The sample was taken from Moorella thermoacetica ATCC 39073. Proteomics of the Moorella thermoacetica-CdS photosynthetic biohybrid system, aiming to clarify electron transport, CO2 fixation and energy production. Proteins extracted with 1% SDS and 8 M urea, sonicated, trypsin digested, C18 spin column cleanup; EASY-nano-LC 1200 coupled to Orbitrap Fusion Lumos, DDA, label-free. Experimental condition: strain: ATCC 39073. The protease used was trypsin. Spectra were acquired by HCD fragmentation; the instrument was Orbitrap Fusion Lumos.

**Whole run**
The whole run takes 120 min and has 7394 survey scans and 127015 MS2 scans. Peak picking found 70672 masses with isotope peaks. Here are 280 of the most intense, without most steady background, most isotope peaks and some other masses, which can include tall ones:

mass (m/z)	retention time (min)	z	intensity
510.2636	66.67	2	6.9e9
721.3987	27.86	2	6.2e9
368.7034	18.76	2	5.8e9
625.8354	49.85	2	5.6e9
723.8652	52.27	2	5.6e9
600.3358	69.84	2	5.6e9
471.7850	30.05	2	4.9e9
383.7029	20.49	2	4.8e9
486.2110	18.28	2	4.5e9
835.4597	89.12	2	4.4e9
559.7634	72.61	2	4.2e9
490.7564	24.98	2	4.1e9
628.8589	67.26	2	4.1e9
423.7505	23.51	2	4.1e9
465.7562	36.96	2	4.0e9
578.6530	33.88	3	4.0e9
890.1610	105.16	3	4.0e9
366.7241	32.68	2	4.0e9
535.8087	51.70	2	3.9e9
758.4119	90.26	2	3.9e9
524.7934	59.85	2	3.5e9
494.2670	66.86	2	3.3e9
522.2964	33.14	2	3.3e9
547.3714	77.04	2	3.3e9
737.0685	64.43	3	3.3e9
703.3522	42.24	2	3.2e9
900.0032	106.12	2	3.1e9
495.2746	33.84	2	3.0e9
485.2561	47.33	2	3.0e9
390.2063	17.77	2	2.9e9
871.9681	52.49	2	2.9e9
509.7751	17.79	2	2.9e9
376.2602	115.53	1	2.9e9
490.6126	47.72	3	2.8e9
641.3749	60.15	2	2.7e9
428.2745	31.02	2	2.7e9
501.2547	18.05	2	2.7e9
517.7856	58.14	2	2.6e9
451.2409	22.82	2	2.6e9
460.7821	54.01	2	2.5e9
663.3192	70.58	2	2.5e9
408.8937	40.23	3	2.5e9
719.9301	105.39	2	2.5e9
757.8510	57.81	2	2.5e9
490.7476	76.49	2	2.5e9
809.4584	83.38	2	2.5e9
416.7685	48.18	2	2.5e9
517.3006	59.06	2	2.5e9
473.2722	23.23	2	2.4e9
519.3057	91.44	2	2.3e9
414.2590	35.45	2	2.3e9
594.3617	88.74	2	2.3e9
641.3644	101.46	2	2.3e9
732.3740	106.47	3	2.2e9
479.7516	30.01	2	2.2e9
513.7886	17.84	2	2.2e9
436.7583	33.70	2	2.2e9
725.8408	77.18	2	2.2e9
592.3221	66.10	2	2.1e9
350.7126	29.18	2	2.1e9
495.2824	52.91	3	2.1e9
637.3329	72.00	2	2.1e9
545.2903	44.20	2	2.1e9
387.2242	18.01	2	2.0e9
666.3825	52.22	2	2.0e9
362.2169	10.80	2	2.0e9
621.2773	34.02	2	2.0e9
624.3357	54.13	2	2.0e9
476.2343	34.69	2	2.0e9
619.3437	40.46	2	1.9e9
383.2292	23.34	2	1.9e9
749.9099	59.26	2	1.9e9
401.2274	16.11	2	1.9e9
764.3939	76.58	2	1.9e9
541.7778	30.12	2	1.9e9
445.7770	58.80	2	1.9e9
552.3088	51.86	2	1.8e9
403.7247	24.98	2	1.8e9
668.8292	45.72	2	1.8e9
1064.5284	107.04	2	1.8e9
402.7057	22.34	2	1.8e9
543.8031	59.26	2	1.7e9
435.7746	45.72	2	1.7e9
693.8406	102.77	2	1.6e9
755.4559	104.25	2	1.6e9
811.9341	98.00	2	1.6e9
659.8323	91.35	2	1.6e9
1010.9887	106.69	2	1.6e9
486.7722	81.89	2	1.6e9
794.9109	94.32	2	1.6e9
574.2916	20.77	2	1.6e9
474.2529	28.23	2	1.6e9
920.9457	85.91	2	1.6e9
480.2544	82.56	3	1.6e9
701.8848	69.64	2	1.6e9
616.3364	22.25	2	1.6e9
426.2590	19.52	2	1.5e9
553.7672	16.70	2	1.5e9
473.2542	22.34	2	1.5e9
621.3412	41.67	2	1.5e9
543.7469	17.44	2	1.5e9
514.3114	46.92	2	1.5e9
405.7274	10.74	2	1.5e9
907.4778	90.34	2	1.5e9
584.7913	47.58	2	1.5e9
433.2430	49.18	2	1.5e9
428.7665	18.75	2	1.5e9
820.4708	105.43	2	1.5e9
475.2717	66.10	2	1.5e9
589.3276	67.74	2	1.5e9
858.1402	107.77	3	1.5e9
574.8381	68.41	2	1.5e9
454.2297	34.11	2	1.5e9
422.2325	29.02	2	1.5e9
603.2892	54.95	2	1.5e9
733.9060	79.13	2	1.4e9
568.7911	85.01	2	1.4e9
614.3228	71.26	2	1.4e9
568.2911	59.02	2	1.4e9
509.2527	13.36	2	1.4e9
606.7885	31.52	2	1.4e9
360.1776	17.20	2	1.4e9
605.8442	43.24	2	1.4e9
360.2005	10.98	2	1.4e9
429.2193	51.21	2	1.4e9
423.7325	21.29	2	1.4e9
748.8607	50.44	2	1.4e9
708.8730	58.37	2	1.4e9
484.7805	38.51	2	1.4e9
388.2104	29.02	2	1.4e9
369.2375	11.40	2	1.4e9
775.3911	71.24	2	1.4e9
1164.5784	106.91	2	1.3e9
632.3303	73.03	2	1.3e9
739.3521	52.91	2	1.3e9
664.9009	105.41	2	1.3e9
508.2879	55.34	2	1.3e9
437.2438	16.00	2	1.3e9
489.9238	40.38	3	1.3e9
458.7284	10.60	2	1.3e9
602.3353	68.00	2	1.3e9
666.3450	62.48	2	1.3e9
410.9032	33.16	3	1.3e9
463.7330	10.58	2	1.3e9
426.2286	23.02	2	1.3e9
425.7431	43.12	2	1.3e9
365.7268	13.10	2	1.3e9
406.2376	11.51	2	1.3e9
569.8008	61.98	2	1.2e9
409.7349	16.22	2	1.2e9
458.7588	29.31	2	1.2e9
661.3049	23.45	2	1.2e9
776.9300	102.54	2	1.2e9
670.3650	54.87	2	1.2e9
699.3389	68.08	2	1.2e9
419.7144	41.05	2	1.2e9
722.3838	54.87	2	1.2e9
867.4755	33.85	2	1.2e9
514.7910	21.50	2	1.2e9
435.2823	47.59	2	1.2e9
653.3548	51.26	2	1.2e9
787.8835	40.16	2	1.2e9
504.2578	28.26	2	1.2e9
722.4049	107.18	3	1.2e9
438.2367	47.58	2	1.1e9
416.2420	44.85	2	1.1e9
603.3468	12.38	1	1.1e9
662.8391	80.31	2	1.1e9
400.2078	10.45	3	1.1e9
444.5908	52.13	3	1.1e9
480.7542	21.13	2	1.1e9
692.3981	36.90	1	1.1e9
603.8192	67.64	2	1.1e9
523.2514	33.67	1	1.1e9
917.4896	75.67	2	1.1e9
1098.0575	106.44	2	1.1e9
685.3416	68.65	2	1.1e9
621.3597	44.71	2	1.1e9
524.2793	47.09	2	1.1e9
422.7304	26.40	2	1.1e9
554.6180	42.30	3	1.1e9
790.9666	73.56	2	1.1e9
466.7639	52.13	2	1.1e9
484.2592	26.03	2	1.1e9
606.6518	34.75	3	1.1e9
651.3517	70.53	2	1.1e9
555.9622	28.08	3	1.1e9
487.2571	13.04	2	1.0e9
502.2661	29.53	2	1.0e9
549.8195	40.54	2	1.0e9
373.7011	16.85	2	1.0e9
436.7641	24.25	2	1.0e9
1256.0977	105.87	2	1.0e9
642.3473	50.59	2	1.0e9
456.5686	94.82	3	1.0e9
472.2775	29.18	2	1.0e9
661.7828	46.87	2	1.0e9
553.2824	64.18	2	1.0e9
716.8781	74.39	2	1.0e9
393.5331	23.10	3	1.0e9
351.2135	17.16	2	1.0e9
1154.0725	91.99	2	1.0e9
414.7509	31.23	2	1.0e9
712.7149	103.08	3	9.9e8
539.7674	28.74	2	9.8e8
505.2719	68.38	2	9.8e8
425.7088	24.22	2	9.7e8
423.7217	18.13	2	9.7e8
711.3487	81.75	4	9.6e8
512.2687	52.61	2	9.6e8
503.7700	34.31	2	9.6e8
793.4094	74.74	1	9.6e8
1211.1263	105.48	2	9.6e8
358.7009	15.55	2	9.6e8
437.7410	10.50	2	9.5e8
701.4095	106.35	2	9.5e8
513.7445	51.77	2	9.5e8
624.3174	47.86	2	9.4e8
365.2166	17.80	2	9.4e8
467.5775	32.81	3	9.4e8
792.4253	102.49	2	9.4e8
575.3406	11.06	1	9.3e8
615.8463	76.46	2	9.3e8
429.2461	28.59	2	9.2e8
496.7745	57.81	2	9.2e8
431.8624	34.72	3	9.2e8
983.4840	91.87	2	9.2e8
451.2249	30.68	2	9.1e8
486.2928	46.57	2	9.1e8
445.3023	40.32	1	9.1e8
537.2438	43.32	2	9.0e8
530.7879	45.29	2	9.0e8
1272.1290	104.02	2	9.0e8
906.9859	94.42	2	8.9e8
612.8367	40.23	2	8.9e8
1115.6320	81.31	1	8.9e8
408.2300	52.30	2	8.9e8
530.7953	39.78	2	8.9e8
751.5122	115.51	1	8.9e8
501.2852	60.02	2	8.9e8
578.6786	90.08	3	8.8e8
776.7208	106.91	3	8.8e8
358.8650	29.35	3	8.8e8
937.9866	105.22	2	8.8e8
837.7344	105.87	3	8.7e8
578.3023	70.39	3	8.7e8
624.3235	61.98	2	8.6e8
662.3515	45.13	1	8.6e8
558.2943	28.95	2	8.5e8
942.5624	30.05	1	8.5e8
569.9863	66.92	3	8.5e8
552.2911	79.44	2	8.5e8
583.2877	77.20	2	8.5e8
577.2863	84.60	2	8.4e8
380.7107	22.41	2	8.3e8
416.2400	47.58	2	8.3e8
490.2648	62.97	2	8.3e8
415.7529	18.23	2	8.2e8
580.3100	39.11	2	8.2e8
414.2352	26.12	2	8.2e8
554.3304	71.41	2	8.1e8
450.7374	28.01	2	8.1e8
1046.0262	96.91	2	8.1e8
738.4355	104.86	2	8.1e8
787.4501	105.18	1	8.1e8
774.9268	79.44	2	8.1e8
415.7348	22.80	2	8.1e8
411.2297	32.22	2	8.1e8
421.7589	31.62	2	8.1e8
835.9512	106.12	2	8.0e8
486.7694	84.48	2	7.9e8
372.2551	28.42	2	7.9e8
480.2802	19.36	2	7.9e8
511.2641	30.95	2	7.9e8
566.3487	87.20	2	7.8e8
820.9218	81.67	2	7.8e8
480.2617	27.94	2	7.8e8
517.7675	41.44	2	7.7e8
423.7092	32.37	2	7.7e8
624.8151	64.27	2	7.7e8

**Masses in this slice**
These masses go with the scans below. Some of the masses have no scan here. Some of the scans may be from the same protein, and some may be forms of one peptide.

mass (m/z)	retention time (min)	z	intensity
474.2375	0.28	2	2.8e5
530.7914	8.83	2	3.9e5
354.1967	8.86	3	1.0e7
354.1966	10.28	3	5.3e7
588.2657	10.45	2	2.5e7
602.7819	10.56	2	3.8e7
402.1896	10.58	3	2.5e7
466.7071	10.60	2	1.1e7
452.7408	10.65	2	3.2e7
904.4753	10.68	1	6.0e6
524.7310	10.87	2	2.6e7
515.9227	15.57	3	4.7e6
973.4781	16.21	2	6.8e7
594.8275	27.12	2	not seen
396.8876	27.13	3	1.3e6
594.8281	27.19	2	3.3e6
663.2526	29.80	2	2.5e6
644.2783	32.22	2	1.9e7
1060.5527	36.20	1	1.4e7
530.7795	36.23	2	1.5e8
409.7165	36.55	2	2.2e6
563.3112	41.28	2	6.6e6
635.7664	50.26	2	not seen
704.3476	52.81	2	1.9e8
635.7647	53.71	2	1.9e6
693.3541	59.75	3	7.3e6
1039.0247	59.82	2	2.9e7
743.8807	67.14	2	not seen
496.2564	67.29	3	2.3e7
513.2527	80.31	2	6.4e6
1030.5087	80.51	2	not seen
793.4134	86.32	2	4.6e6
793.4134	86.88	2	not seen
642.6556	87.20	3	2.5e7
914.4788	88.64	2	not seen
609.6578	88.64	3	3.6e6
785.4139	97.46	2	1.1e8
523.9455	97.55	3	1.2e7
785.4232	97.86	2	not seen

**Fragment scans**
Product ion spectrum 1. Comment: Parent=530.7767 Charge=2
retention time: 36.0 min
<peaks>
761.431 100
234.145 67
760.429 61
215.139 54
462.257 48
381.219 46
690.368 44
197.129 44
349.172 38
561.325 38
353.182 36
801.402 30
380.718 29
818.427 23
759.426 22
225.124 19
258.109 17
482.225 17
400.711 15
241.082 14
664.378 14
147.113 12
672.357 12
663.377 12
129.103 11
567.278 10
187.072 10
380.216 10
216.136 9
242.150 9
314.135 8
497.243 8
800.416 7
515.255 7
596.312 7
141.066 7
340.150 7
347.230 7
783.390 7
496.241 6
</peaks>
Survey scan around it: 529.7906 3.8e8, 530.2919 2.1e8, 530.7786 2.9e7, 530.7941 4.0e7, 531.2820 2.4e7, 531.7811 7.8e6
Call: ELQEVLDSK
Confidence: 90%
Assigned peaks: 234.145: y2; 215.139: a2; 462.257: y4; 690.368: y6; 349.172: y3; 561.325: y5; 353.182: b3-H2O; 801.402: y7-NH3; 818.427: y7; 225.124: b2-H2O; 258.109: internal-QE; 482.225: b4-H2O; 400.711: y7-H2O++; 147.113: y1; 672.357: y6-H2O; 129.103: y1-H2O; 216.136: y2-H2O; 242.150: internal-LQ; 800.416: y7-H2O

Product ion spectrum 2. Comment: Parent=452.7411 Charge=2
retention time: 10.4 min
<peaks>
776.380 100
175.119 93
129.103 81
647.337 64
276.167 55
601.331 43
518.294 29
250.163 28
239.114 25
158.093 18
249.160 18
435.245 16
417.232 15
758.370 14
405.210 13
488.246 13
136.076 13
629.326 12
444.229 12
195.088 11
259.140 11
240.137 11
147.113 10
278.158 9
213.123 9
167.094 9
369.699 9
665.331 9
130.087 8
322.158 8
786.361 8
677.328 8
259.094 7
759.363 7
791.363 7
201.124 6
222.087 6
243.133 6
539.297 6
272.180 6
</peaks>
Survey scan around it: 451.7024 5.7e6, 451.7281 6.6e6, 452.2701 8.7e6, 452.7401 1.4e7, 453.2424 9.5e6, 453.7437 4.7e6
Call: KEEIETR
Confidence: 99%
Assigned peaks: 776.380: y6; 175.119: y1; 647.337: y5; 276.167: y2; 518.294: y4; 158.093: y1-NH3; 758.370: y6-H2O; 405.210: y3; 444.229: parent-NH3++; 259.140: y2-NH3; 240.137: b2-H2O; 259.094: internal-EE; 243.133: internal-EI

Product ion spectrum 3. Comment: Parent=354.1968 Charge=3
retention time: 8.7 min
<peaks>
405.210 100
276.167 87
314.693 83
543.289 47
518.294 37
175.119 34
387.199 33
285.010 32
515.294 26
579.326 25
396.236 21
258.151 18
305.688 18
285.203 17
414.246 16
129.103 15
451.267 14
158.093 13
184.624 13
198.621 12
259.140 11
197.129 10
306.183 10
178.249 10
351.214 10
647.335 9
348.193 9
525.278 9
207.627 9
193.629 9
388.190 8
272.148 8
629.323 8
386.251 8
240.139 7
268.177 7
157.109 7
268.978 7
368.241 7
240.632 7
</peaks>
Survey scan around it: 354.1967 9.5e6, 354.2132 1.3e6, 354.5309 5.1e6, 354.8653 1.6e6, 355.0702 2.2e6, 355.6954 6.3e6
Compared with scan 2, the neutral mass is about 156.10 Da heavier. Recurring here: that scan's y1, y2, y3, y4 and y5.
Call: RKEEIETR
Confidence: 99%
Assigned peaks: 405.210: y3; 276.167: y2; 543.289: b4; 518.294: y4; 175.119: y1; 387.199: y3-H2O; 515.294: a4; 396.236: b3-H2O; 285.203: b2; 414.246: b3; 158.093: y1-NH3; 198.621: b3-H2O++; 259.140: y2-NH3; 647.335: y5; 348.193: parent-H2O+++; 525.278: b4-H2O; 207.627: b3++; 272.148: b4++; 629.323: y5-H2O; 386.251: a3; 268.177: b2-NH3; 157.109: y1-H2O

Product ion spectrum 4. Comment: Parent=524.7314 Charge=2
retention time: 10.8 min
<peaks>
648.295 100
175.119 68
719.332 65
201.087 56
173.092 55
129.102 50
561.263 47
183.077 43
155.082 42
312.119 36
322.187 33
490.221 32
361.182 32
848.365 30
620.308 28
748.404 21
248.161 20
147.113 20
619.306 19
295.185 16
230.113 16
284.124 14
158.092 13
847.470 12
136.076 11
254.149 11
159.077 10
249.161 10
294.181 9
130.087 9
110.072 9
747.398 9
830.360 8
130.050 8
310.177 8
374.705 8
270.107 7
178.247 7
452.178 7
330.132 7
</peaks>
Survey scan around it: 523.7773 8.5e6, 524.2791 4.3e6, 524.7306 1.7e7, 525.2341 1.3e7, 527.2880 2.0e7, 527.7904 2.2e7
Call: EAEASAEADR
Confidence: 99%
Assigned peaks: 648.295: y6; 175.119: y1; 719.332: y7; 201.087: b2; 173.092: a2; 561.263: y5; 183.077: b2-H2O; 312.119: b3-H2O; 490.221: y4; 361.182: y3; 230.113: internal-ASA; 158.092: y1-NH3; 159.077: internal-AS; 830.360: y8-H2O; 330.132: b3

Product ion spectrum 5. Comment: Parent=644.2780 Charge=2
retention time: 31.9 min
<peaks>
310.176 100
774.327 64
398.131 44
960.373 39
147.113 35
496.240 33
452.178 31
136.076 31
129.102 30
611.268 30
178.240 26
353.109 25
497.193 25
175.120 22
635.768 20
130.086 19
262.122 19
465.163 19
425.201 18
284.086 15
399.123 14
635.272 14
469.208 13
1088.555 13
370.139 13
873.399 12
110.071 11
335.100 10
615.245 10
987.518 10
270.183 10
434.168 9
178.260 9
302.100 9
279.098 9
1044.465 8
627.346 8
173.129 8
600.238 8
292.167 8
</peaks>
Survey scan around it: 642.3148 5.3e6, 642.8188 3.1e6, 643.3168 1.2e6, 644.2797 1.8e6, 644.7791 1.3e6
Call: QDGNVYDADYK
Confidence: 99%
Assigned peaks: 310.176: y2; 774.327: y6; 398.131: b4-NH3; 960.373: b9-H2O; 147.113: y1; 496.240: y4; 136.076: imm. Y; 129.102: y1-H2O; 611.268: y5; 635.768: parent-NH3++; 130.086: y1-NH3; 465.163: internal-YDAD; 425.201: y3; 284.086: b3-NH3; 635.272: parent-H2O++; 873.399: y7; 302.100: internal-DAD; 279.098: internal-YD; 1044.465: y9; 292.167: y2-H2O

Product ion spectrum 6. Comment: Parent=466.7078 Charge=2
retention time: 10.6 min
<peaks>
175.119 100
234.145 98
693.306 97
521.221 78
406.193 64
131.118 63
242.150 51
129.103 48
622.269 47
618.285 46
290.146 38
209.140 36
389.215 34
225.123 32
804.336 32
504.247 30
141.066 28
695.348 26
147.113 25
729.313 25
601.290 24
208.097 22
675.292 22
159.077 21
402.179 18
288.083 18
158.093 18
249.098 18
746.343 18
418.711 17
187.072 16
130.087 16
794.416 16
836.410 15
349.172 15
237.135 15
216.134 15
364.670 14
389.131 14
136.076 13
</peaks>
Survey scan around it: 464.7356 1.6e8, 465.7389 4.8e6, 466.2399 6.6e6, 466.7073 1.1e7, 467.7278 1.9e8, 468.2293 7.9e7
Call: ADQNDVDR
Confidence: 99%
Assigned peaks: 175.119: y1; 618.285: y5; 290.146: y2; 389.215: y3; 504.247: y4; 729.313: y6-NH3; 159.077: a2; 158.093: y1-NH3; 746.343: y6; 187.072: b2; 364.670: y6-H2O++

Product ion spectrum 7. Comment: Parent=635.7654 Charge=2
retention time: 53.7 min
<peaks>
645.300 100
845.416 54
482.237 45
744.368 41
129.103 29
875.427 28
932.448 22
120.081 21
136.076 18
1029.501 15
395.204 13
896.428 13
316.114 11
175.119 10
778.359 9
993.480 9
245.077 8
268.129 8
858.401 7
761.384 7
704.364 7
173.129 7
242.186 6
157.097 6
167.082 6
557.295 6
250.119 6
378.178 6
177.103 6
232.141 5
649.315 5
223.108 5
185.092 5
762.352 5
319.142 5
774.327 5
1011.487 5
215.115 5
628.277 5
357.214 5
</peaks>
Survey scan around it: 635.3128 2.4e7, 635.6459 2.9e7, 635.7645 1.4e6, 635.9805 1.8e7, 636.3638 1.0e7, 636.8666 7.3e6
Call: (pyro)-QDGNVYDADYK
Confidence: 60%
Assigned peaks: 129.103: y1-H2O; 136.076: imm. Y; 774.327: y6

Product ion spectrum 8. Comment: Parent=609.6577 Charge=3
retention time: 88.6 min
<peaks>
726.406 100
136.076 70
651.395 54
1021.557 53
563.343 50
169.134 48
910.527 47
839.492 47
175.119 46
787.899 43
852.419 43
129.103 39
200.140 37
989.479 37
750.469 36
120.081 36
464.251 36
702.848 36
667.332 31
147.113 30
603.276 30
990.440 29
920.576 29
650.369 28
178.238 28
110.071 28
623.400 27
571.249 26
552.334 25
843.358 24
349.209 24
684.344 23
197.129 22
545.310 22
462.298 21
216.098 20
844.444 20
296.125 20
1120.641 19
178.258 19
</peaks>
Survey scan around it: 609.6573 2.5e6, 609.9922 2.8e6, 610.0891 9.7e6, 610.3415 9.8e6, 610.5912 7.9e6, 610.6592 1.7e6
Call: EKMEALSQALYTLTTK
Confidence: 90%
Assigned peaks: 726.406: y6; 136.076: imm. Y; 1021.557: y9-NH3; 563.343: y5; 910.527: y8; 839.492: y7; 129.103: y1-H2O; 147.113: y1; 349.209: y3; 684.344: b6-H2O; 462.298: y4

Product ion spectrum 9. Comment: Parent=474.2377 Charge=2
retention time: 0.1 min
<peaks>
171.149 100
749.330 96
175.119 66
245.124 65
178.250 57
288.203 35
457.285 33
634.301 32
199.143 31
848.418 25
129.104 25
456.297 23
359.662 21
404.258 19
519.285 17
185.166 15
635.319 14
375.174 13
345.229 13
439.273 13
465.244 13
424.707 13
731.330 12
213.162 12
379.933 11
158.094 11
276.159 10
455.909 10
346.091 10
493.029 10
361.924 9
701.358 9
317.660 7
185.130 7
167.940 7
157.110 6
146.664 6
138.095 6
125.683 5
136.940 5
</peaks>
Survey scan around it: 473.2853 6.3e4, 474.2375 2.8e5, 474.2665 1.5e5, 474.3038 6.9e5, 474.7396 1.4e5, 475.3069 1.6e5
Call: VVDDDKKE
Confidence: 95%
Assigned peaks: 171.149: a2; 749.330: y6; 634.301: y5; 199.143: b2; 848.418: y7; 404.258: y3; 519.285: y4; 375.174: y6++; 465.244: parent-H2O++; 424.707: y7++; 731.330: y6-H2O; 276.159: y2; 346.091: internal-DDD; 317.660: y5++

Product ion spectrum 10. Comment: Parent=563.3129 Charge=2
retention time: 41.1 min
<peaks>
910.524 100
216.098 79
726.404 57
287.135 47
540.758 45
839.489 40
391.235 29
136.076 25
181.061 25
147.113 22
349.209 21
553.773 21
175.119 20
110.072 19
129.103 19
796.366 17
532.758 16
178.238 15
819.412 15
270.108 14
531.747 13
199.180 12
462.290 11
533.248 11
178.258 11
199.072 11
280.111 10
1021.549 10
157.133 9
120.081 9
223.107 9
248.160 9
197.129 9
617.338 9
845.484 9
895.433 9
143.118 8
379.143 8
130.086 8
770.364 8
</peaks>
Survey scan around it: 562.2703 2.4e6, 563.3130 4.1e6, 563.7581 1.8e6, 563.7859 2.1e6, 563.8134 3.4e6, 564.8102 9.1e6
Relative to scan 8, this peptide measures about 701.34 Da lighter. Recurring here: that scan's y1, y3, y4, y6, y7 and y8.
Call: SQALYTLTTK
Confidence: 99%
Assigned peaks: 910.524: y8; 216.098: b2; 726.404: y6; 287.135: b3; 839.489: y7; 136.076: imm. Y; 147.113: y1; 349.209: y3; 129.103: y1-H2O; 270.108: b3-NH3; 462.290: y4; 199.072: b2-NH3; 1021.549: y9-NH3; 248.160: y2; 130.086: y1-NH3

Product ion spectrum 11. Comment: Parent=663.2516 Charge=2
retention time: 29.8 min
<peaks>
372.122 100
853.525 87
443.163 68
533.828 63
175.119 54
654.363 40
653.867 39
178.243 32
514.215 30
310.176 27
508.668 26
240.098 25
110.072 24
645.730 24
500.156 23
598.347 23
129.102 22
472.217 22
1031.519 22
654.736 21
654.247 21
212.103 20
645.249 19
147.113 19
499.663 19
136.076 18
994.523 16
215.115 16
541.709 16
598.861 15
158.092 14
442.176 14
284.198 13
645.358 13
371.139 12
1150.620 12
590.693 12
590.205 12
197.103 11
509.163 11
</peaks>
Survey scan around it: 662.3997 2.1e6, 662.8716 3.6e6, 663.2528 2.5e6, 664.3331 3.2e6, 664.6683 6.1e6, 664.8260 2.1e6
Call: QDGNVYDADYK with a calcium ion in place of two protons (+37.947 Da); the site is not settled
Confidence: 40%
Assigned peaks: 514.215: b5; 310.176: y2; 129.102: y1-H2O; 654.736: parent-NH3++; 654.247: parent-H2O++; 147.113: y1; 136.076: imm. Y; 541.709: y9++

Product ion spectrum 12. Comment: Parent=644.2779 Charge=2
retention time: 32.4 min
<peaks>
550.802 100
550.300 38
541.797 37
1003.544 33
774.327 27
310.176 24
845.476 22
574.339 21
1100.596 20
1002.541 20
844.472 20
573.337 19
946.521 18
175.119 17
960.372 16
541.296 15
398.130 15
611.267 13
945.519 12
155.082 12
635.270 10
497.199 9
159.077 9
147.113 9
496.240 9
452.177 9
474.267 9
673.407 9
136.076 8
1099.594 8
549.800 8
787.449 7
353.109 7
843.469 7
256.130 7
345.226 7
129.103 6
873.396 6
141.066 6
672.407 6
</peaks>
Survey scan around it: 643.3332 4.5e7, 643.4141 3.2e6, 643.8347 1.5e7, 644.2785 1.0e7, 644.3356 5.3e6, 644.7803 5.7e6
Same precursor as scan 5 and at about the same time. The peaks in common include scan 5's y1, y2, y4, y5, y6 and y7.
Call: QDGNVYDADYK
Confidence: 99%
Assigned peaks: 774.327: y6; 310.176: y2; 960.372: b9-H2O; 398.130: b4-NH3; 611.267: y5; 635.270: parent-H2O++; 497.199: b5-NH3; 147.113: y1; 496.240: y4; 136.076: imm. Y; 129.103: y1-H2O; 873.396: y7
Probably mixed in: GEPGTGNVVEAVR/2 at m/z 642.83, with 175.119: y1; 345.226: y3; 474.267: y4; 573.337: y5; 672.407: y6; 843.469: y8

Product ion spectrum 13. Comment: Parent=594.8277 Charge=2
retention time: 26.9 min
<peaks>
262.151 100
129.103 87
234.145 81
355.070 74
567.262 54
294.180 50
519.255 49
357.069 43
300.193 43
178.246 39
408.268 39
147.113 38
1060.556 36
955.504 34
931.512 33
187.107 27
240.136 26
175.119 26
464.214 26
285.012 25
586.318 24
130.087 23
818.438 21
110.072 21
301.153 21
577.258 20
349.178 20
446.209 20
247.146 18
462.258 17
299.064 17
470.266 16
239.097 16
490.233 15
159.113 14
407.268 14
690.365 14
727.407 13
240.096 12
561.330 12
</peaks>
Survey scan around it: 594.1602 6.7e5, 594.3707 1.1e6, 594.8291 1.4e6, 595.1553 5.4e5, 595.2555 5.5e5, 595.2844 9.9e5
Compared with scan 1, this peptide measures about 128.10 Da heavier. Recurring here: that scan's y1, y2, y3, y4, y5, y6 and y7.
Call: KELQEVLDSK
Confidence: 99%
Assigned peaks: 129.103: y1-H2O; 234.145: y2; 147.113: y1; 1060.556: y9; 955.504: b8; 931.512: y8; 240.136: b2-H2O; 586.318: parent-NH3++; 130.087: y1-NH3; 818.438: y7; 349.178: y3; 462.258: y4; 470.266: internal-LQEV; 690.365: y6; 727.407: b6; 561.330: y5

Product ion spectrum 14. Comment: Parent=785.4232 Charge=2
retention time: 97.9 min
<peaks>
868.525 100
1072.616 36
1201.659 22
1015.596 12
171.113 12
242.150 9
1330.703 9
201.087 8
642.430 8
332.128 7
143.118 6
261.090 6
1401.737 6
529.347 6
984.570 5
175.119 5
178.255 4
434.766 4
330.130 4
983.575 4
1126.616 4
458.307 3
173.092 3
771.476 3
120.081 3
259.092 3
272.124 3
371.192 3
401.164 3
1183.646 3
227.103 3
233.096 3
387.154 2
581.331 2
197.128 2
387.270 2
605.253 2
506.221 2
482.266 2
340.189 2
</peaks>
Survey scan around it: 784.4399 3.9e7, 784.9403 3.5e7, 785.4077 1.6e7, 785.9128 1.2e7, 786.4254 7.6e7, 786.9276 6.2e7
Call: no peptide assigned

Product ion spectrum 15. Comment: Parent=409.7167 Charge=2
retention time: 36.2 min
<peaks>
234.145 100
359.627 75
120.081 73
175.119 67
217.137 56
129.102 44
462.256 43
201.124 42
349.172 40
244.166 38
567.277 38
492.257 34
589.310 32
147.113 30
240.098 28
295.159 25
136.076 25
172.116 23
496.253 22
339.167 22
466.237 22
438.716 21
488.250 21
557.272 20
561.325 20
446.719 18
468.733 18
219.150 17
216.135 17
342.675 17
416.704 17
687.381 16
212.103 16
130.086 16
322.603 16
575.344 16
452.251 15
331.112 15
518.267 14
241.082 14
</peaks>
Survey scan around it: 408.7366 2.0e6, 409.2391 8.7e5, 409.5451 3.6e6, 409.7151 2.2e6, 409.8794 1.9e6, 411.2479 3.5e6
Against scan 1, the neutral mass is about 242.12 Da lighter. Shared peaks include that scan's y1, y2, y3, y4 and y5.
Call: QEVLDSK
Confidence: 99%
Assigned peaks: 234.145: y2; 129.102: y1-H2O; 462.256: y4; 349.172: y3; 567.277: b5-H2O; 147.113: y1; 240.098: b2-H2O; 339.167: b3-H2O; 561.325: y5; 216.135: y2-H2O; 130.086: y1-NH3; 452.251: b4-H2O; 241.082: b2-NH3

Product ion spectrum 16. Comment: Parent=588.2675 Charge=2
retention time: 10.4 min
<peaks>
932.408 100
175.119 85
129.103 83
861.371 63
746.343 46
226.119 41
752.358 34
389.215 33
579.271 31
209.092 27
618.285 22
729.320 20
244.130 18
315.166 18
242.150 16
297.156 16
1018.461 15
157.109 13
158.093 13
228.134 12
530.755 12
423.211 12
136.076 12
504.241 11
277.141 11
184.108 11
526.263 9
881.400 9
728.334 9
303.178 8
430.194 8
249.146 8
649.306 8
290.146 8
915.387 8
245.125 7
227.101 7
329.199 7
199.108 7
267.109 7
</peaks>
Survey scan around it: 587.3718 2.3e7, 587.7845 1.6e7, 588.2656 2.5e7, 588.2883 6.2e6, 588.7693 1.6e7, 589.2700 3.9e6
Compared with scan 6, this peptide measures about 243.12 Da heavier. Recurring here: scan 6's y1, y2, y3, y4, y5 and y6. Moved by the same mass: that scan's b2 to 430.194 (b4 here).
Call: DKADQNDVDR
Confidence: 99%
Assigned peaks: 932.408: y8; 175.119: y1; 861.371: y7; 746.343: y6; 226.119: b2-H2O; 389.215: y3; 618.285: y5; 729.320: y6-NH3; 244.130: b2; 315.166: b3; 297.156: b3-H2O; 157.109: y1-H2O; 158.093: y1-NH3; 530.755: y9++; 504.241: y4; 728.334: y6-H2O; 430.194: b4; 290.146: y2; 915.387: y8-NH3; 227.101: b2-NH3

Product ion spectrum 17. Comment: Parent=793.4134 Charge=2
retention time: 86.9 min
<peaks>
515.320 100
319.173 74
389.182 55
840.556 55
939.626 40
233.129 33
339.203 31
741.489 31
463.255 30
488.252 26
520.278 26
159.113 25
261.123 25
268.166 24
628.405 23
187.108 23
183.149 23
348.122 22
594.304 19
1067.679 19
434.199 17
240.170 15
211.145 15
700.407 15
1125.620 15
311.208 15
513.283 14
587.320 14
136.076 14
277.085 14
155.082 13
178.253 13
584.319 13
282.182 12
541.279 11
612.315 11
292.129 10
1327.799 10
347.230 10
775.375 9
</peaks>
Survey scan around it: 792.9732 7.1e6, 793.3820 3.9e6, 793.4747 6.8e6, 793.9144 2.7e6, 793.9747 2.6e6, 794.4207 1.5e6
Call: M(ox)EALSQALYTLTTK
Confidence: 60%
Assigned peaks: 348.122: b3; 1125.620: y10; 136.076: imm. Y; 277.085: b2

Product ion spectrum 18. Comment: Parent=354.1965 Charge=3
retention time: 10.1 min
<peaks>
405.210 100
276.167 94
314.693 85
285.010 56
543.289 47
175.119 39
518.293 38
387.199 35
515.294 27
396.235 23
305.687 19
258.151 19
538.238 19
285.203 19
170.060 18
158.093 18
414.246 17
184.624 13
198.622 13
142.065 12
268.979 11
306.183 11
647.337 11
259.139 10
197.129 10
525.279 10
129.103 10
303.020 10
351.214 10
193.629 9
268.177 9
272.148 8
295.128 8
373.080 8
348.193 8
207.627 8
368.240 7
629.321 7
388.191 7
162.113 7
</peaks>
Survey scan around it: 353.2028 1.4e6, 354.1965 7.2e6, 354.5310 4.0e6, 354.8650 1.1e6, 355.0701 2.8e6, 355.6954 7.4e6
The same precursor as scan 3. Recurring here: scan 3's b3++, b4, b4++, y1, y2, y3, y4 and y5.
Call: RKEEIETR
Confidence: 99%
Assigned peaks: 405.210: y3; 276.167: y2; 543.289: b4; 175.119: y1; 518.293: y4; 387.199: y3-H2O; 515.294: a4; 396.235: b3-H2O; 285.203: b2; 158.093: y1-NH3; 414.246: b3; 198.622: b3-H2O++; 647.337: y5; 259.139: y2-NH3; 525.279: b4-H2O; 268.177: b2-NH3; 272.148: b4++; 348.193: parent-H2O+++; 207.627: b3++; 629.321: y5-H2O

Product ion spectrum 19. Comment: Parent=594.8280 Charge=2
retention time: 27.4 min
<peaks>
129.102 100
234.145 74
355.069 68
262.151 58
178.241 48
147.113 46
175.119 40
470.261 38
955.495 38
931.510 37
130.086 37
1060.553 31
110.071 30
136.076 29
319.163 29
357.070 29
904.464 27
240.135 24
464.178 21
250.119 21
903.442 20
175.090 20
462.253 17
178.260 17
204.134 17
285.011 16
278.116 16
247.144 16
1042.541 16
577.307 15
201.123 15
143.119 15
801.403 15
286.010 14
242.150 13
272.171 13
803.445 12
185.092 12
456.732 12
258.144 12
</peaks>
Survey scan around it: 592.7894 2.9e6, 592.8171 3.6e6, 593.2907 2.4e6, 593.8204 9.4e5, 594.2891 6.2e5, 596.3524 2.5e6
Same precursor as scan 13 and at about the same time. The peaks in common include that scan's y1, y2, y4, y8 and y9.
Call: KELQEVLDSK
Confidence: 99%
Assigned peaks: 129.102: y1-H2O; 234.145: y2; 147.113: y1; 470.261: internal-LQEV; 931.510: y8; 130.086: y1-NH3; 1060.553: y9; 240.135: b2-H2O; 462.253: y4; 1042.541: b9; 801.403: y7-NH3; 258.144: b2

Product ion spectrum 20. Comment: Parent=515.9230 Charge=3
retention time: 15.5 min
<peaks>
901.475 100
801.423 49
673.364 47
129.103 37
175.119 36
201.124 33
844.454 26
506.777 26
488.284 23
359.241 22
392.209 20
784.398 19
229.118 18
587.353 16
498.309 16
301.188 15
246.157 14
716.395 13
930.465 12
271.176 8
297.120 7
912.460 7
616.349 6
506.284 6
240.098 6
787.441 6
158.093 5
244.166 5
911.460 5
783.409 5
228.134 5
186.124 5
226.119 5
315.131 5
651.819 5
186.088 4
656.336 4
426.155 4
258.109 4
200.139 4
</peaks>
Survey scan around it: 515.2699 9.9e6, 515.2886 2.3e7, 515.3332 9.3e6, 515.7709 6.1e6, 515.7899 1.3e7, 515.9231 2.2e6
Call: DKADQNDVDRIEK
Confidence: 60%
Assigned peaks: 129.103: y1-H2O; 226.119: b2-H2O; 651.819: y11++
Probably mixed in: VEQGQELAR/2 at m/z 515.27, with 175.119: y1; 229.118: b2; 246.157: y2; 359.241: y3; 488.284: y4; 673.364: y6; 801.423: y7; 930.465: y8

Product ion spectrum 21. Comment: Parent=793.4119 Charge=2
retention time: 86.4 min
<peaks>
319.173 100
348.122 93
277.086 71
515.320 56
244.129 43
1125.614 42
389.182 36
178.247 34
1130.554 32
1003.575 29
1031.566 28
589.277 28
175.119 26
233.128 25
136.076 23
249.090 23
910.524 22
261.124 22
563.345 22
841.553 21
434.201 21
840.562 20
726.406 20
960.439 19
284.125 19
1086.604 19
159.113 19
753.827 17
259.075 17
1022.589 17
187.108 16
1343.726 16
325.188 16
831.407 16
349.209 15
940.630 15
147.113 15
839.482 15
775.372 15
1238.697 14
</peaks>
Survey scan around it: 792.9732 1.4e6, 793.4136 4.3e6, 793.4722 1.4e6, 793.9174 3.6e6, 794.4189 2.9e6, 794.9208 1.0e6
Relative to scan 8, this peptide measures about 241.14 Da lighter. Shared peaks include scan 8's y1, y3, y5, y6, y7 and y8.
Call: M(ox)EALSQALYTLTTK
Confidence: 99%
Assigned peaks: 348.122: b3; 277.086: b2; 1125.614: y10; 136.076: imm. Y; 249.090: a2; 910.524: y8; 563.345: y5; 726.406: y6; 284.125: b3-CH4SO; 259.075: b2-H2O; 349.209: y3; 147.113: y1; 839.482: y7; 1238.697: y11
Probably mixed in: AAISLGLEIEPGMER/2 at m/z 793.42, with 175.119: y1; 589.277: y5; 831.407: y7; 960.439: y8; 1130.554: y10

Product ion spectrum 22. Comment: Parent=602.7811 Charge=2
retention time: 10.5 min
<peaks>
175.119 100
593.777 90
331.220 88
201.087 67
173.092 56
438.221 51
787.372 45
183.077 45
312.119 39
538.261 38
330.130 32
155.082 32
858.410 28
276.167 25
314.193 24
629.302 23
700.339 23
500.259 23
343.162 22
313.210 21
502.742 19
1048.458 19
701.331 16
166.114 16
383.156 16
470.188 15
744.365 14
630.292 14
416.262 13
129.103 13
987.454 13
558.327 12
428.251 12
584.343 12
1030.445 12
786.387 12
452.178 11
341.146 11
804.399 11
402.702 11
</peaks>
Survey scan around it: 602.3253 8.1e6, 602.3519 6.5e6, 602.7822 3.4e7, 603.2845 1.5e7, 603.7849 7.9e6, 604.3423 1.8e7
Relative to scan 4, the neutral mass is about 156.10 Da heavier. Recurring here: that scan's b2, b3 and y1. Moved by the same mass: scan 4's y6 to 804.399 (y7 here).
Call: EAEASAEADRR
Confidence: 99%
Assigned peaks: 175.119: y1; 593.777: parent-H2O++; 331.220: y2; 201.087: b2; 173.092: a2; 438.221: y8++; 787.372: y7-NH3; 183.077: b2-H2O; 312.119: b3-H2O; 538.261: y10++; 330.130: b3; 858.410: y8-NH3; 314.193: y2-NH3; 629.302: y5-NH3; 700.339: y6-NH3; 500.259: y4-NH3; 313.210: y2-H2O; 502.742: y9++; 383.156: b4-H2O; 470.188: b5-H2O; 987.454: y9-NH3; 1030.445: b10; 786.387: y7-H2O; 804.399: y7; 402.702: y7++

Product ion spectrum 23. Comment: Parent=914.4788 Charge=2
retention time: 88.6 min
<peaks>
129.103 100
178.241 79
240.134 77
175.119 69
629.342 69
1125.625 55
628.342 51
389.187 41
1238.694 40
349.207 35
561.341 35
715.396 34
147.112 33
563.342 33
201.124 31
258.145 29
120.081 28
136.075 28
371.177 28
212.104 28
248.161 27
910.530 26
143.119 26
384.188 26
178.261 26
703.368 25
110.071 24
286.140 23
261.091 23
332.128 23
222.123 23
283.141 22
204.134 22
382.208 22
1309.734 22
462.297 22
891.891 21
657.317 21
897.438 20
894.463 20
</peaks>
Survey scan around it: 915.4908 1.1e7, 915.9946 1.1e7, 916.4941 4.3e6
Call: EKMEALSQALYTLTTK isolated at M+1
Confidence: 90%
Assigned peaks: 129.103: y1-H2O; 240.134: b2-H2O; 1125.625: y10; 389.187: b3; 1238.694: y11; 349.207: y3; 147.112: y1; 563.342: y5; 258.145: b2; 136.075: imm. Y; 371.177: b3-H2O; 248.161: y2; 910.530: y8; 332.128: internal-MEA; 1309.734: y12; 462.297: y4

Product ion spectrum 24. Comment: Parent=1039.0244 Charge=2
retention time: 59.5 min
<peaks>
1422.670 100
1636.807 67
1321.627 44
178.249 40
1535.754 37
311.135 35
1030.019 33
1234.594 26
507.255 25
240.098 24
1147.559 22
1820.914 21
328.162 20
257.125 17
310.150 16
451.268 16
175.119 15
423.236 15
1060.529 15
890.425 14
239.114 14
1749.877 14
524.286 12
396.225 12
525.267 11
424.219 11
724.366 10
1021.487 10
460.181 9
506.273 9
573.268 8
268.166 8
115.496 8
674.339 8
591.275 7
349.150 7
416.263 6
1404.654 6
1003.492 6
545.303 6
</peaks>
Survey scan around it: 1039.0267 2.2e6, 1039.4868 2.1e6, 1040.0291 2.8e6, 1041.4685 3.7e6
Call: QQAITITSSSGLSEEEIQR
Confidence: 99%
Assigned peaks: 1422.670: y13; 1636.807: y15; 1321.627: y12; 1535.754: y14; 311.135: b3-NH3; 1030.019: parent-H2O++; 1234.594: y11; 240.098: b2-NH3; 1147.559: y10; 1820.914: y17; 328.162: b3; 257.125: b2; 310.150: b3-H2O; 175.119: y1; 423.236: b4-H2O; 1060.529: y9; 890.425: y7; 239.114: b2-H2O; 1749.877: y16; 524.286: b5-H2O; 525.267: b5-NH3; 424.219: b4-NH3; 674.339: y5; 416.263: y3; 1404.654: y13-H2O; 1003.492: y8; 545.303: y4

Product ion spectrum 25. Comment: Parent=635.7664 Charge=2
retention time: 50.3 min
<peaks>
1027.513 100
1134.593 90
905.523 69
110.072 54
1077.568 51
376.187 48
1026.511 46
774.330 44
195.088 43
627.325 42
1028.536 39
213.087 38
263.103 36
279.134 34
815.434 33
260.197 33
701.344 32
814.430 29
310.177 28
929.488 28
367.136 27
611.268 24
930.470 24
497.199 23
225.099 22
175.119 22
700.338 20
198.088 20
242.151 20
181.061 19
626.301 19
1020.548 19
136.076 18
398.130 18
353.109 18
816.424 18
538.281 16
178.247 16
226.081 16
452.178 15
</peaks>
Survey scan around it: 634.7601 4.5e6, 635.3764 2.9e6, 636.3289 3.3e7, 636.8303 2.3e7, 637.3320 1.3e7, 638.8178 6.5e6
Against scan 12, this peptide measures about 17.02 Da lighter. Shared peaks include scan 12's y2, y5 and y6.
Call: (pyro)-QDGNVYDADYK
Confidence: 90%
Assigned peaks: 774.330: y6; 310.177: y2; 611.268: y5; 497.199: b5; 136.076: imm. Y; 398.130: b4

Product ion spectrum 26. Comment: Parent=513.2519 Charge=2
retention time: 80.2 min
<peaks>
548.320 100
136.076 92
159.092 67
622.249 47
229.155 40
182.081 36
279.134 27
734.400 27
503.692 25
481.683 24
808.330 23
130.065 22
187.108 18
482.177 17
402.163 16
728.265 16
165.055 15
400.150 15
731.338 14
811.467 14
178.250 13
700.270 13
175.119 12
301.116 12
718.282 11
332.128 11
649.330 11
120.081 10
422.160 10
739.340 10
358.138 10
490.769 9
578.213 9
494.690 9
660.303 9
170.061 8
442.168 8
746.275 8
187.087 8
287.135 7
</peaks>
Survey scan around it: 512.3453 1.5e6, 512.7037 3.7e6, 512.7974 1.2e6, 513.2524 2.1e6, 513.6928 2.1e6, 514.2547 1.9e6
Call: MEALSQALY
Confidence: 75%
Assigned peaks: 136.076: imm. Y; 182.081: y1; 731.338: b7; 332.128: b3; 660.303: b6

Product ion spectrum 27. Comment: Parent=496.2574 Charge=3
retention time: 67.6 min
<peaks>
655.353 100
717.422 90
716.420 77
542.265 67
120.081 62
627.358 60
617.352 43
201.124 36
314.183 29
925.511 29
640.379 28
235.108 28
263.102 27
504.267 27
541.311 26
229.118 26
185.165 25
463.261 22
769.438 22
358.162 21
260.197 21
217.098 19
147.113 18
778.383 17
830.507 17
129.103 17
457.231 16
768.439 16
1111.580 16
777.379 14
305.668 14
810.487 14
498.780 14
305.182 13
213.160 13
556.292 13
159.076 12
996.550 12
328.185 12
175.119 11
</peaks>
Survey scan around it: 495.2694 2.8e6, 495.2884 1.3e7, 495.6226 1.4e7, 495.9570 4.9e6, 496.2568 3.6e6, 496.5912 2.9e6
Call: FDIDAN(deam)GIVHVSAK
Confidence: 99%
Assigned peaks: 542.265: b10++; 120.081: imm. F; 201.124: y2-NH3; 925.511: y9; 640.379: y6; 235.108: a2; 263.102: b2; 541.311: y5; 463.261: y9++; 147.113: y1; 129.103: y1-H2O; 1111.580: y11; 810.487: y8; 498.780: y10++; 305.182: y3; 556.292: y11++; 996.550: y10

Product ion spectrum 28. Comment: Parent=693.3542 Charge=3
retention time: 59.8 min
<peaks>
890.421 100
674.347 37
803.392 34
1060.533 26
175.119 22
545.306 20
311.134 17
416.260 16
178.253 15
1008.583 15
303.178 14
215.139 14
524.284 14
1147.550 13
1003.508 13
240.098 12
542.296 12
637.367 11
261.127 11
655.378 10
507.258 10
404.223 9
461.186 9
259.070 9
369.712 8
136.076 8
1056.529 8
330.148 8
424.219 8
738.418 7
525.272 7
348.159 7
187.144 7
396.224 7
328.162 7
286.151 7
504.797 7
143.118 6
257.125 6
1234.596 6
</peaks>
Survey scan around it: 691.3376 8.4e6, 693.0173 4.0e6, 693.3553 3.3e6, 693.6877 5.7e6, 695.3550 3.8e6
Call: QQAITITSSSGLSEEEIQR isolated at M+1
Confidence: 99%
Assigned peaks: 890.421: y7; 674.347: y5; 803.392: y6; 1060.533: y9; 175.119: y1; 545.306: y4; 311.134: b3-NH3; 416.260: y3; 303.178: y2; 215.139: internal-IT; 524.284: b5-H2O; 1147.550: y10; 1003.508: y8; 240.098: b2-NH3; 542.296: b5; 637.367: b6-H2O; 655.378: b6; 1056.529: b11-H2O; 424.219: b4-NH3; 738.418: b7-H2O; 525.272: b5-NH3; 187.144: internal-IT-CO; 328.162: b3; 286.151: y2-NH3; 257.125: b2; 1234.596: y11

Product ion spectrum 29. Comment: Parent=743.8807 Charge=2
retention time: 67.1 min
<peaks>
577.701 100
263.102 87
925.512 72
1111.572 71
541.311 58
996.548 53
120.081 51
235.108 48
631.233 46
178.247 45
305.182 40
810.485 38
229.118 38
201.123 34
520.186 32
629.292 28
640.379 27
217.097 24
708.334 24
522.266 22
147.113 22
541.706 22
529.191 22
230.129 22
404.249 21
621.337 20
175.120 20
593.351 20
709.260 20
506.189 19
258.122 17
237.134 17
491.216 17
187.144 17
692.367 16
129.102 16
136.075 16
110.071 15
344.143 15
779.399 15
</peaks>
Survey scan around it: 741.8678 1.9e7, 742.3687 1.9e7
The same neutral mass as scan 27, in a different charge state and at about the same time. Recurring here: scan 27's y1, y3, y5, y6, y8, y9, y10 and y11.
Call: FDIDAN(deam)GIVHVSAK
Confidence: 99%
Assigned peaks: 263.102: b2; 925.512: y9; 1111.572: y11; 541.311: y5; 996.548: y10; 120.081: imm. F; 235.108: a2; 305.182: y3; 810.485: y8; 229.118: internal-DI; 201.123: y2-NH3; 640.379: y6; 147.113: y1; 404.249: y4; 237.134: internal-VH; 491.216: b4; 129.102: y1-H2O; 110.071: imm. H; 344.143: internal-DID

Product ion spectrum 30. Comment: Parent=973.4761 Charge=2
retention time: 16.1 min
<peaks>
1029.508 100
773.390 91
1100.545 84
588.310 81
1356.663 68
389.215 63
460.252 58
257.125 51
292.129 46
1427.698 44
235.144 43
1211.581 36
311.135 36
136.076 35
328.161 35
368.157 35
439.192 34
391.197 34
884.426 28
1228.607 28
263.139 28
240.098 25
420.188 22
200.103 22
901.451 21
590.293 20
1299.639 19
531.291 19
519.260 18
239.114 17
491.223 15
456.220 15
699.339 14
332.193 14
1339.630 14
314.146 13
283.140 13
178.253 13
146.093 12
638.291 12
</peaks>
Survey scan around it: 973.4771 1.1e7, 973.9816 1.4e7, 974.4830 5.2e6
Call: VYQQAGAQAGAQGQGAAGGQK
Confidence: 99%
Assigned peaks: 1029.508: y12; 773.390: y9; 1100.545: y13; 588.310: y7; 1356.663: y16; 389.215: y4; 460.252: y5; 257.125: internal-QQ; 292.129: internal-YQ; 1427.698: y17; 235.144: a2; 1211.581: y14-NH3; 136.076: imm. Y; 328.161: internal-QQA; 391.197: b3; 884.426: y10-NH3; 1228.607: y14; 263.139: b2; 420.188: internal-YQQ; 200.103: internal-QA; 901.451: y10; 590.293: b5; 1299.639: y15; 531.291: y6; 519.260: b4; 491.223: internal-YQQA; 699.339: y8-NH3; 332.193: y3; 1339.630: y16-NH3; 314.146: internal-QGQ

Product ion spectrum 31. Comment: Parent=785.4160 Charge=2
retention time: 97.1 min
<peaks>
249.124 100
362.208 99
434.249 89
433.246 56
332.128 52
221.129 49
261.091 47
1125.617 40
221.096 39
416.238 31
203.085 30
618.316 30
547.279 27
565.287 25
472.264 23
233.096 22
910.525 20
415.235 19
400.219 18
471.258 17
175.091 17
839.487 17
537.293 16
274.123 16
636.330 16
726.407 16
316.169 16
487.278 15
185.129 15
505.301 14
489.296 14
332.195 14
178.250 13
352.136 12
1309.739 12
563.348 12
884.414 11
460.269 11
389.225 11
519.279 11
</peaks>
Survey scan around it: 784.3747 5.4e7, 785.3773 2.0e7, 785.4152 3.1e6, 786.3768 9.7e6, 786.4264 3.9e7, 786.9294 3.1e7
Compared with scan 21, this peptide measures about 15.99 Da lighter. Recurring here: scan 21's y6, y7, y8 and y10. Moved by the same mass: that scan's b2 to 261.091, b3 to 332.128.
Call: MEALSQALYTLTTK
Confidence: 99%
Assigned peaks: 332.128: b3; 261.091: b2; 1125.617: y10; 233.096: a2; 910.525: y8; 400.219: internal-ALSQ; 839.487: y7; 726.407: y6; 1309.739: y12

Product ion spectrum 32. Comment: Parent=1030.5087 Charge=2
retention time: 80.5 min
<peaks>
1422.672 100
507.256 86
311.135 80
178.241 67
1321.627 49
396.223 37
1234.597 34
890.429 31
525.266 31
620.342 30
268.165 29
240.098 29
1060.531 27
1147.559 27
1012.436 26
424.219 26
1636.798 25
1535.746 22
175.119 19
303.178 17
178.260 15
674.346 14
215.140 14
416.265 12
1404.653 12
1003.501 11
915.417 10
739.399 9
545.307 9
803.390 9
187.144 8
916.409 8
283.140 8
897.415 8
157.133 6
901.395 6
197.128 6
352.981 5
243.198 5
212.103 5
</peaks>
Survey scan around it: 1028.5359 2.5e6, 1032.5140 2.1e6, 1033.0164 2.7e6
Compared with scan 24, this peptide measures about 17.03 Da lighter. The peaks in common include scan 24's y8, y9, y10, y11, y12, y13, y14 and y15. Shifted by that mass: scan 24's b2 to 240.098, b3 to 311.135.
Call: (pyro)-QQAITITSSSGLSEEEIQR
Confidence: 99%
Assigned peaks: 1422.672: y13; 507.256: b5-H2O; 311.135: b3; 1321.627: y12; 396.223: a4; 1234.597: y11; 890.429: y7; 525.266: b5; 620.342: b6-H2O; 240.098: b2; 1060.531: y9; 1147.559: y10; 424.219: b4; 1636.798: y15; 1535.746: y14; 175.119: y1; 303.178: y2; 674.346: y5; 215.140: internal-IT; 416.265: y3; 1404.653: y13-H2O; 1003.501: y8; 739.399: b7; 545.307: y4; 803.390: y6; 187.144: internal-IT-CO; 283.140: a3; 197.128: internal-IT-H2O; 212.103: a2

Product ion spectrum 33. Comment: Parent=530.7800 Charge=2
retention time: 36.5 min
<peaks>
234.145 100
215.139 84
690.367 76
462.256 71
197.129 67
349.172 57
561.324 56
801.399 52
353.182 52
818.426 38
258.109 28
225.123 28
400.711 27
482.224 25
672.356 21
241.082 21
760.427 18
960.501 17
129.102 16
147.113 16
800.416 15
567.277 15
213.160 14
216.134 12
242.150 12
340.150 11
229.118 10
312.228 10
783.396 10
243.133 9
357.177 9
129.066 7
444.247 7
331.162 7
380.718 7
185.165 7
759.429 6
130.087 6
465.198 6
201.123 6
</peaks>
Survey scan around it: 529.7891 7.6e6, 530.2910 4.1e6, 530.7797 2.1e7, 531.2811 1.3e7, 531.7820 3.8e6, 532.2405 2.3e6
Same precursor as scan 1 and at about the same time. Recurring here: that scan's y1, y2, y3, y4, y5, y6 and y7.
Call: ELQEVLDSK
Confidence: 99%
Assigned peaks: 234.145: y2; 215.139: a2; 690.367: y6; 462.256: y4; 349.172: y3; 561.324: y5; 801.399: y7-NH3; 353.182: b3-H2O; 818.426: y7; 258.109: internal-QE; 225.123: b2-H2O; 400.711: y7-H2O++; 482.224: b4-H2O; 672.356: y6-H2O; 129.102: y1-H2O; 147.113: y1; 800.416: y7-H2O; 213.160: internal-VL; 216.134: y2-H2O; 242.150: internal-LQ; 229.118: internal-EV; 243.133: b2; 357.177: internal-QEV; 444.247: y4-H2O; 331.162: y3-H2O; 185.165: internal-VL-CO; 130.087: y1-NH3; 201.123: internal-EV-CO

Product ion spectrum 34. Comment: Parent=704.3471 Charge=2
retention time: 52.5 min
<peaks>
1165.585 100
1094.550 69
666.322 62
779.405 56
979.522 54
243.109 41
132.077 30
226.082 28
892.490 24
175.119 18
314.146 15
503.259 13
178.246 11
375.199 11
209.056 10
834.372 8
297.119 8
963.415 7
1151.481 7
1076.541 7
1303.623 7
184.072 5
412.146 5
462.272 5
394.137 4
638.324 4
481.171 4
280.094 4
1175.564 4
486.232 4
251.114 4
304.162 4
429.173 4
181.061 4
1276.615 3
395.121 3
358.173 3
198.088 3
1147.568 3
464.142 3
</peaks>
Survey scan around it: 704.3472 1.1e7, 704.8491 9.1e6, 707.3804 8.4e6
Call: NQADSLIYQAER
Confidence: 99%
Assigned peaks: 1165.585: y10; 1094.550: y9; 666.322: y5; 779.405: y6; 979.522: y8; 243.109: b2; 226.082: b2-NH3; 892.490: y7; 175.119: y1; 314.146: b3; 503.259: y4; 375.199: y3; 297.119: b3-NH3; 1076.541: y9-H2O; 412.146: b4-NH3; 638.324: y11-H2O++; 486.232: y4-NH3; 304.162: y2; 429.173: b4; 1276.615: y11-NH3; 358.173: y3-NH3; 1147.568: y10-H2O

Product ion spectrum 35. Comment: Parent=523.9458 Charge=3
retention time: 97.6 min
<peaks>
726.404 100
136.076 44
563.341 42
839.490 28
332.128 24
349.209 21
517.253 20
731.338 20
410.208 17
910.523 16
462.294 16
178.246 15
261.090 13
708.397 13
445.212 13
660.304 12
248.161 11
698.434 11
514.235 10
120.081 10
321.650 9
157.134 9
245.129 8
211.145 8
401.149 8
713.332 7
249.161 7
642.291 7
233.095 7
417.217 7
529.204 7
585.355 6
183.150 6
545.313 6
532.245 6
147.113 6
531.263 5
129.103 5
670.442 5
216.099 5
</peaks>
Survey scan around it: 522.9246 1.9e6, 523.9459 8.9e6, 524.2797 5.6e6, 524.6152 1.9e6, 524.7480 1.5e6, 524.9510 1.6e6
The same neutral mass as scan 31, at another charge. Recurring here: that scan's b2, b3, y6, y7 and y8.
Call: MEALSQALYTLTTK
Confidence: 99%
Assigned peaks: 726.404: y6; 136.076: imm. Y; 563.341: y5; 839.490: y7; 332.128: b3; 349.209: y3; 731.338: b7; 910.523: y8; 462.294: y4; 261.090: b2; 708.397: y6-H2O; 445.212: b4; 660.304: b6; 248.161: y2; 514.235: b5-H2O; 713.332: b7-H2O; 642.291: b6-H2O; 233.095: a2; 417.217: a4; 532.245: b5; 147.113: y1; 129.103: y1-H2O; 216.099: internal-SQ

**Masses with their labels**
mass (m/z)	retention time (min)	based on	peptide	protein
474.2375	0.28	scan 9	VVDDDKKE	dnaK
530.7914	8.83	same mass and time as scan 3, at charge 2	RKEEIETR	dnaK
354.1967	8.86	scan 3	RKEEIETR	dnaK
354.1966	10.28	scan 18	RKEEIETR	dnaK
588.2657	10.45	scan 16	DKADQNDVDR	dnaK
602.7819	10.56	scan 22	EAEASAEADRR	dnaK
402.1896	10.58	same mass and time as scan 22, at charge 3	EAEASAEADRR	dnaK
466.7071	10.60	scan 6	ADQNDVDR	dnaK
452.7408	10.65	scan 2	KEEIETR	dnaK
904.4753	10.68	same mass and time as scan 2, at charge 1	KEEIETR	dnaK
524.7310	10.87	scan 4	EAEASAEADR	dnaK
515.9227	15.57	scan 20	DKADQNDVDRIEK (uncertain)	dnaK, if the peptide is right
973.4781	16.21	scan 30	VYQQAGAQAGAQGQGAAGGQK	dnaK
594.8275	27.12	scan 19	KELQEVLDSK	dnaK
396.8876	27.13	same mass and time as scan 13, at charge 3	KELQEVLDSK	dnaK
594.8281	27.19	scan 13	KELQEVLDSK	dnaK
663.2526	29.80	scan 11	QDGNVYDADYK and a calcium ion in place of two protons (+37.947 Da), position not fixed by the fragments (only a guess)	dnaK, if the peptide is right
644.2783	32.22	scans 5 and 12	QDGNVYDADYK	dnaK
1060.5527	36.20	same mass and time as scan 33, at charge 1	ELQEVLDSK	dnaK
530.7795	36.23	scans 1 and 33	ELQEVLDSK	dnaK
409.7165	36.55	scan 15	QEVLDSK	dnaK
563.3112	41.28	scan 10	SQALYTLTTK	dnaK
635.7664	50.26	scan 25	(pyro)-QDGNVYDADYK	dnaK
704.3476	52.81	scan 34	NQADSLIYQAER	dnaK
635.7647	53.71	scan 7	(pyro)-QDGNVYDADYK (uncertain)	dnaK, if the peptide is right
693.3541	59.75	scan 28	QQAITITSSSGLSEEEIQR isolated at M+1	dnaK
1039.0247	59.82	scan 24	QQAITITSSSGLSEEEIQR	dnaK
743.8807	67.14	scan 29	FDIDAN(deam)GIVHVSAK	dnaK
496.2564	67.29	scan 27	FDIDAN(deam)GIVHVSAK	dnaK
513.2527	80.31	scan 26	MEALSQALY (uncertain)	dnaK, if the peptide is right
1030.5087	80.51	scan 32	(pyro)-QQAITITSSSGLSEEEIQR	dnaK
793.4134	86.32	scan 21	M(ox)EALSQALYTLTTK	dnaK
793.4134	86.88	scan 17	M(ox)EALSQALYTLTTK (uncertain)	dnaK, if the peptide is right
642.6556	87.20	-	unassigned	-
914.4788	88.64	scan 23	EKMEALSQALYTLTTK isolated at M+1	dnaK
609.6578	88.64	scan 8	EKMEALSQALYTLTTK	dnaK
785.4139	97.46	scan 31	MEALSQALYTLTTK	dnaK
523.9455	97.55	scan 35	MEALSQALYTLTTK	dnaK
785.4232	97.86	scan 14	unassigned	-

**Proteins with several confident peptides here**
- Scans 1, 2, 3, 4, 5, 6, 8, 9, 10, 12, 13, 15, 16, 18, 19, 21, 22, 23, 24, 25, 27, 28, 29, 30, 31, 32, 33, 34 and 35: 18 peptides of Chaperone protein DnaK (dnaK, Q2RKX4). These scans cover residues 447-460, 467-485, 489-519, 526-535, 541-550 and 557-612 of its 612 residues. Scans 7, 11, 17, 20 and 26 may belong here too.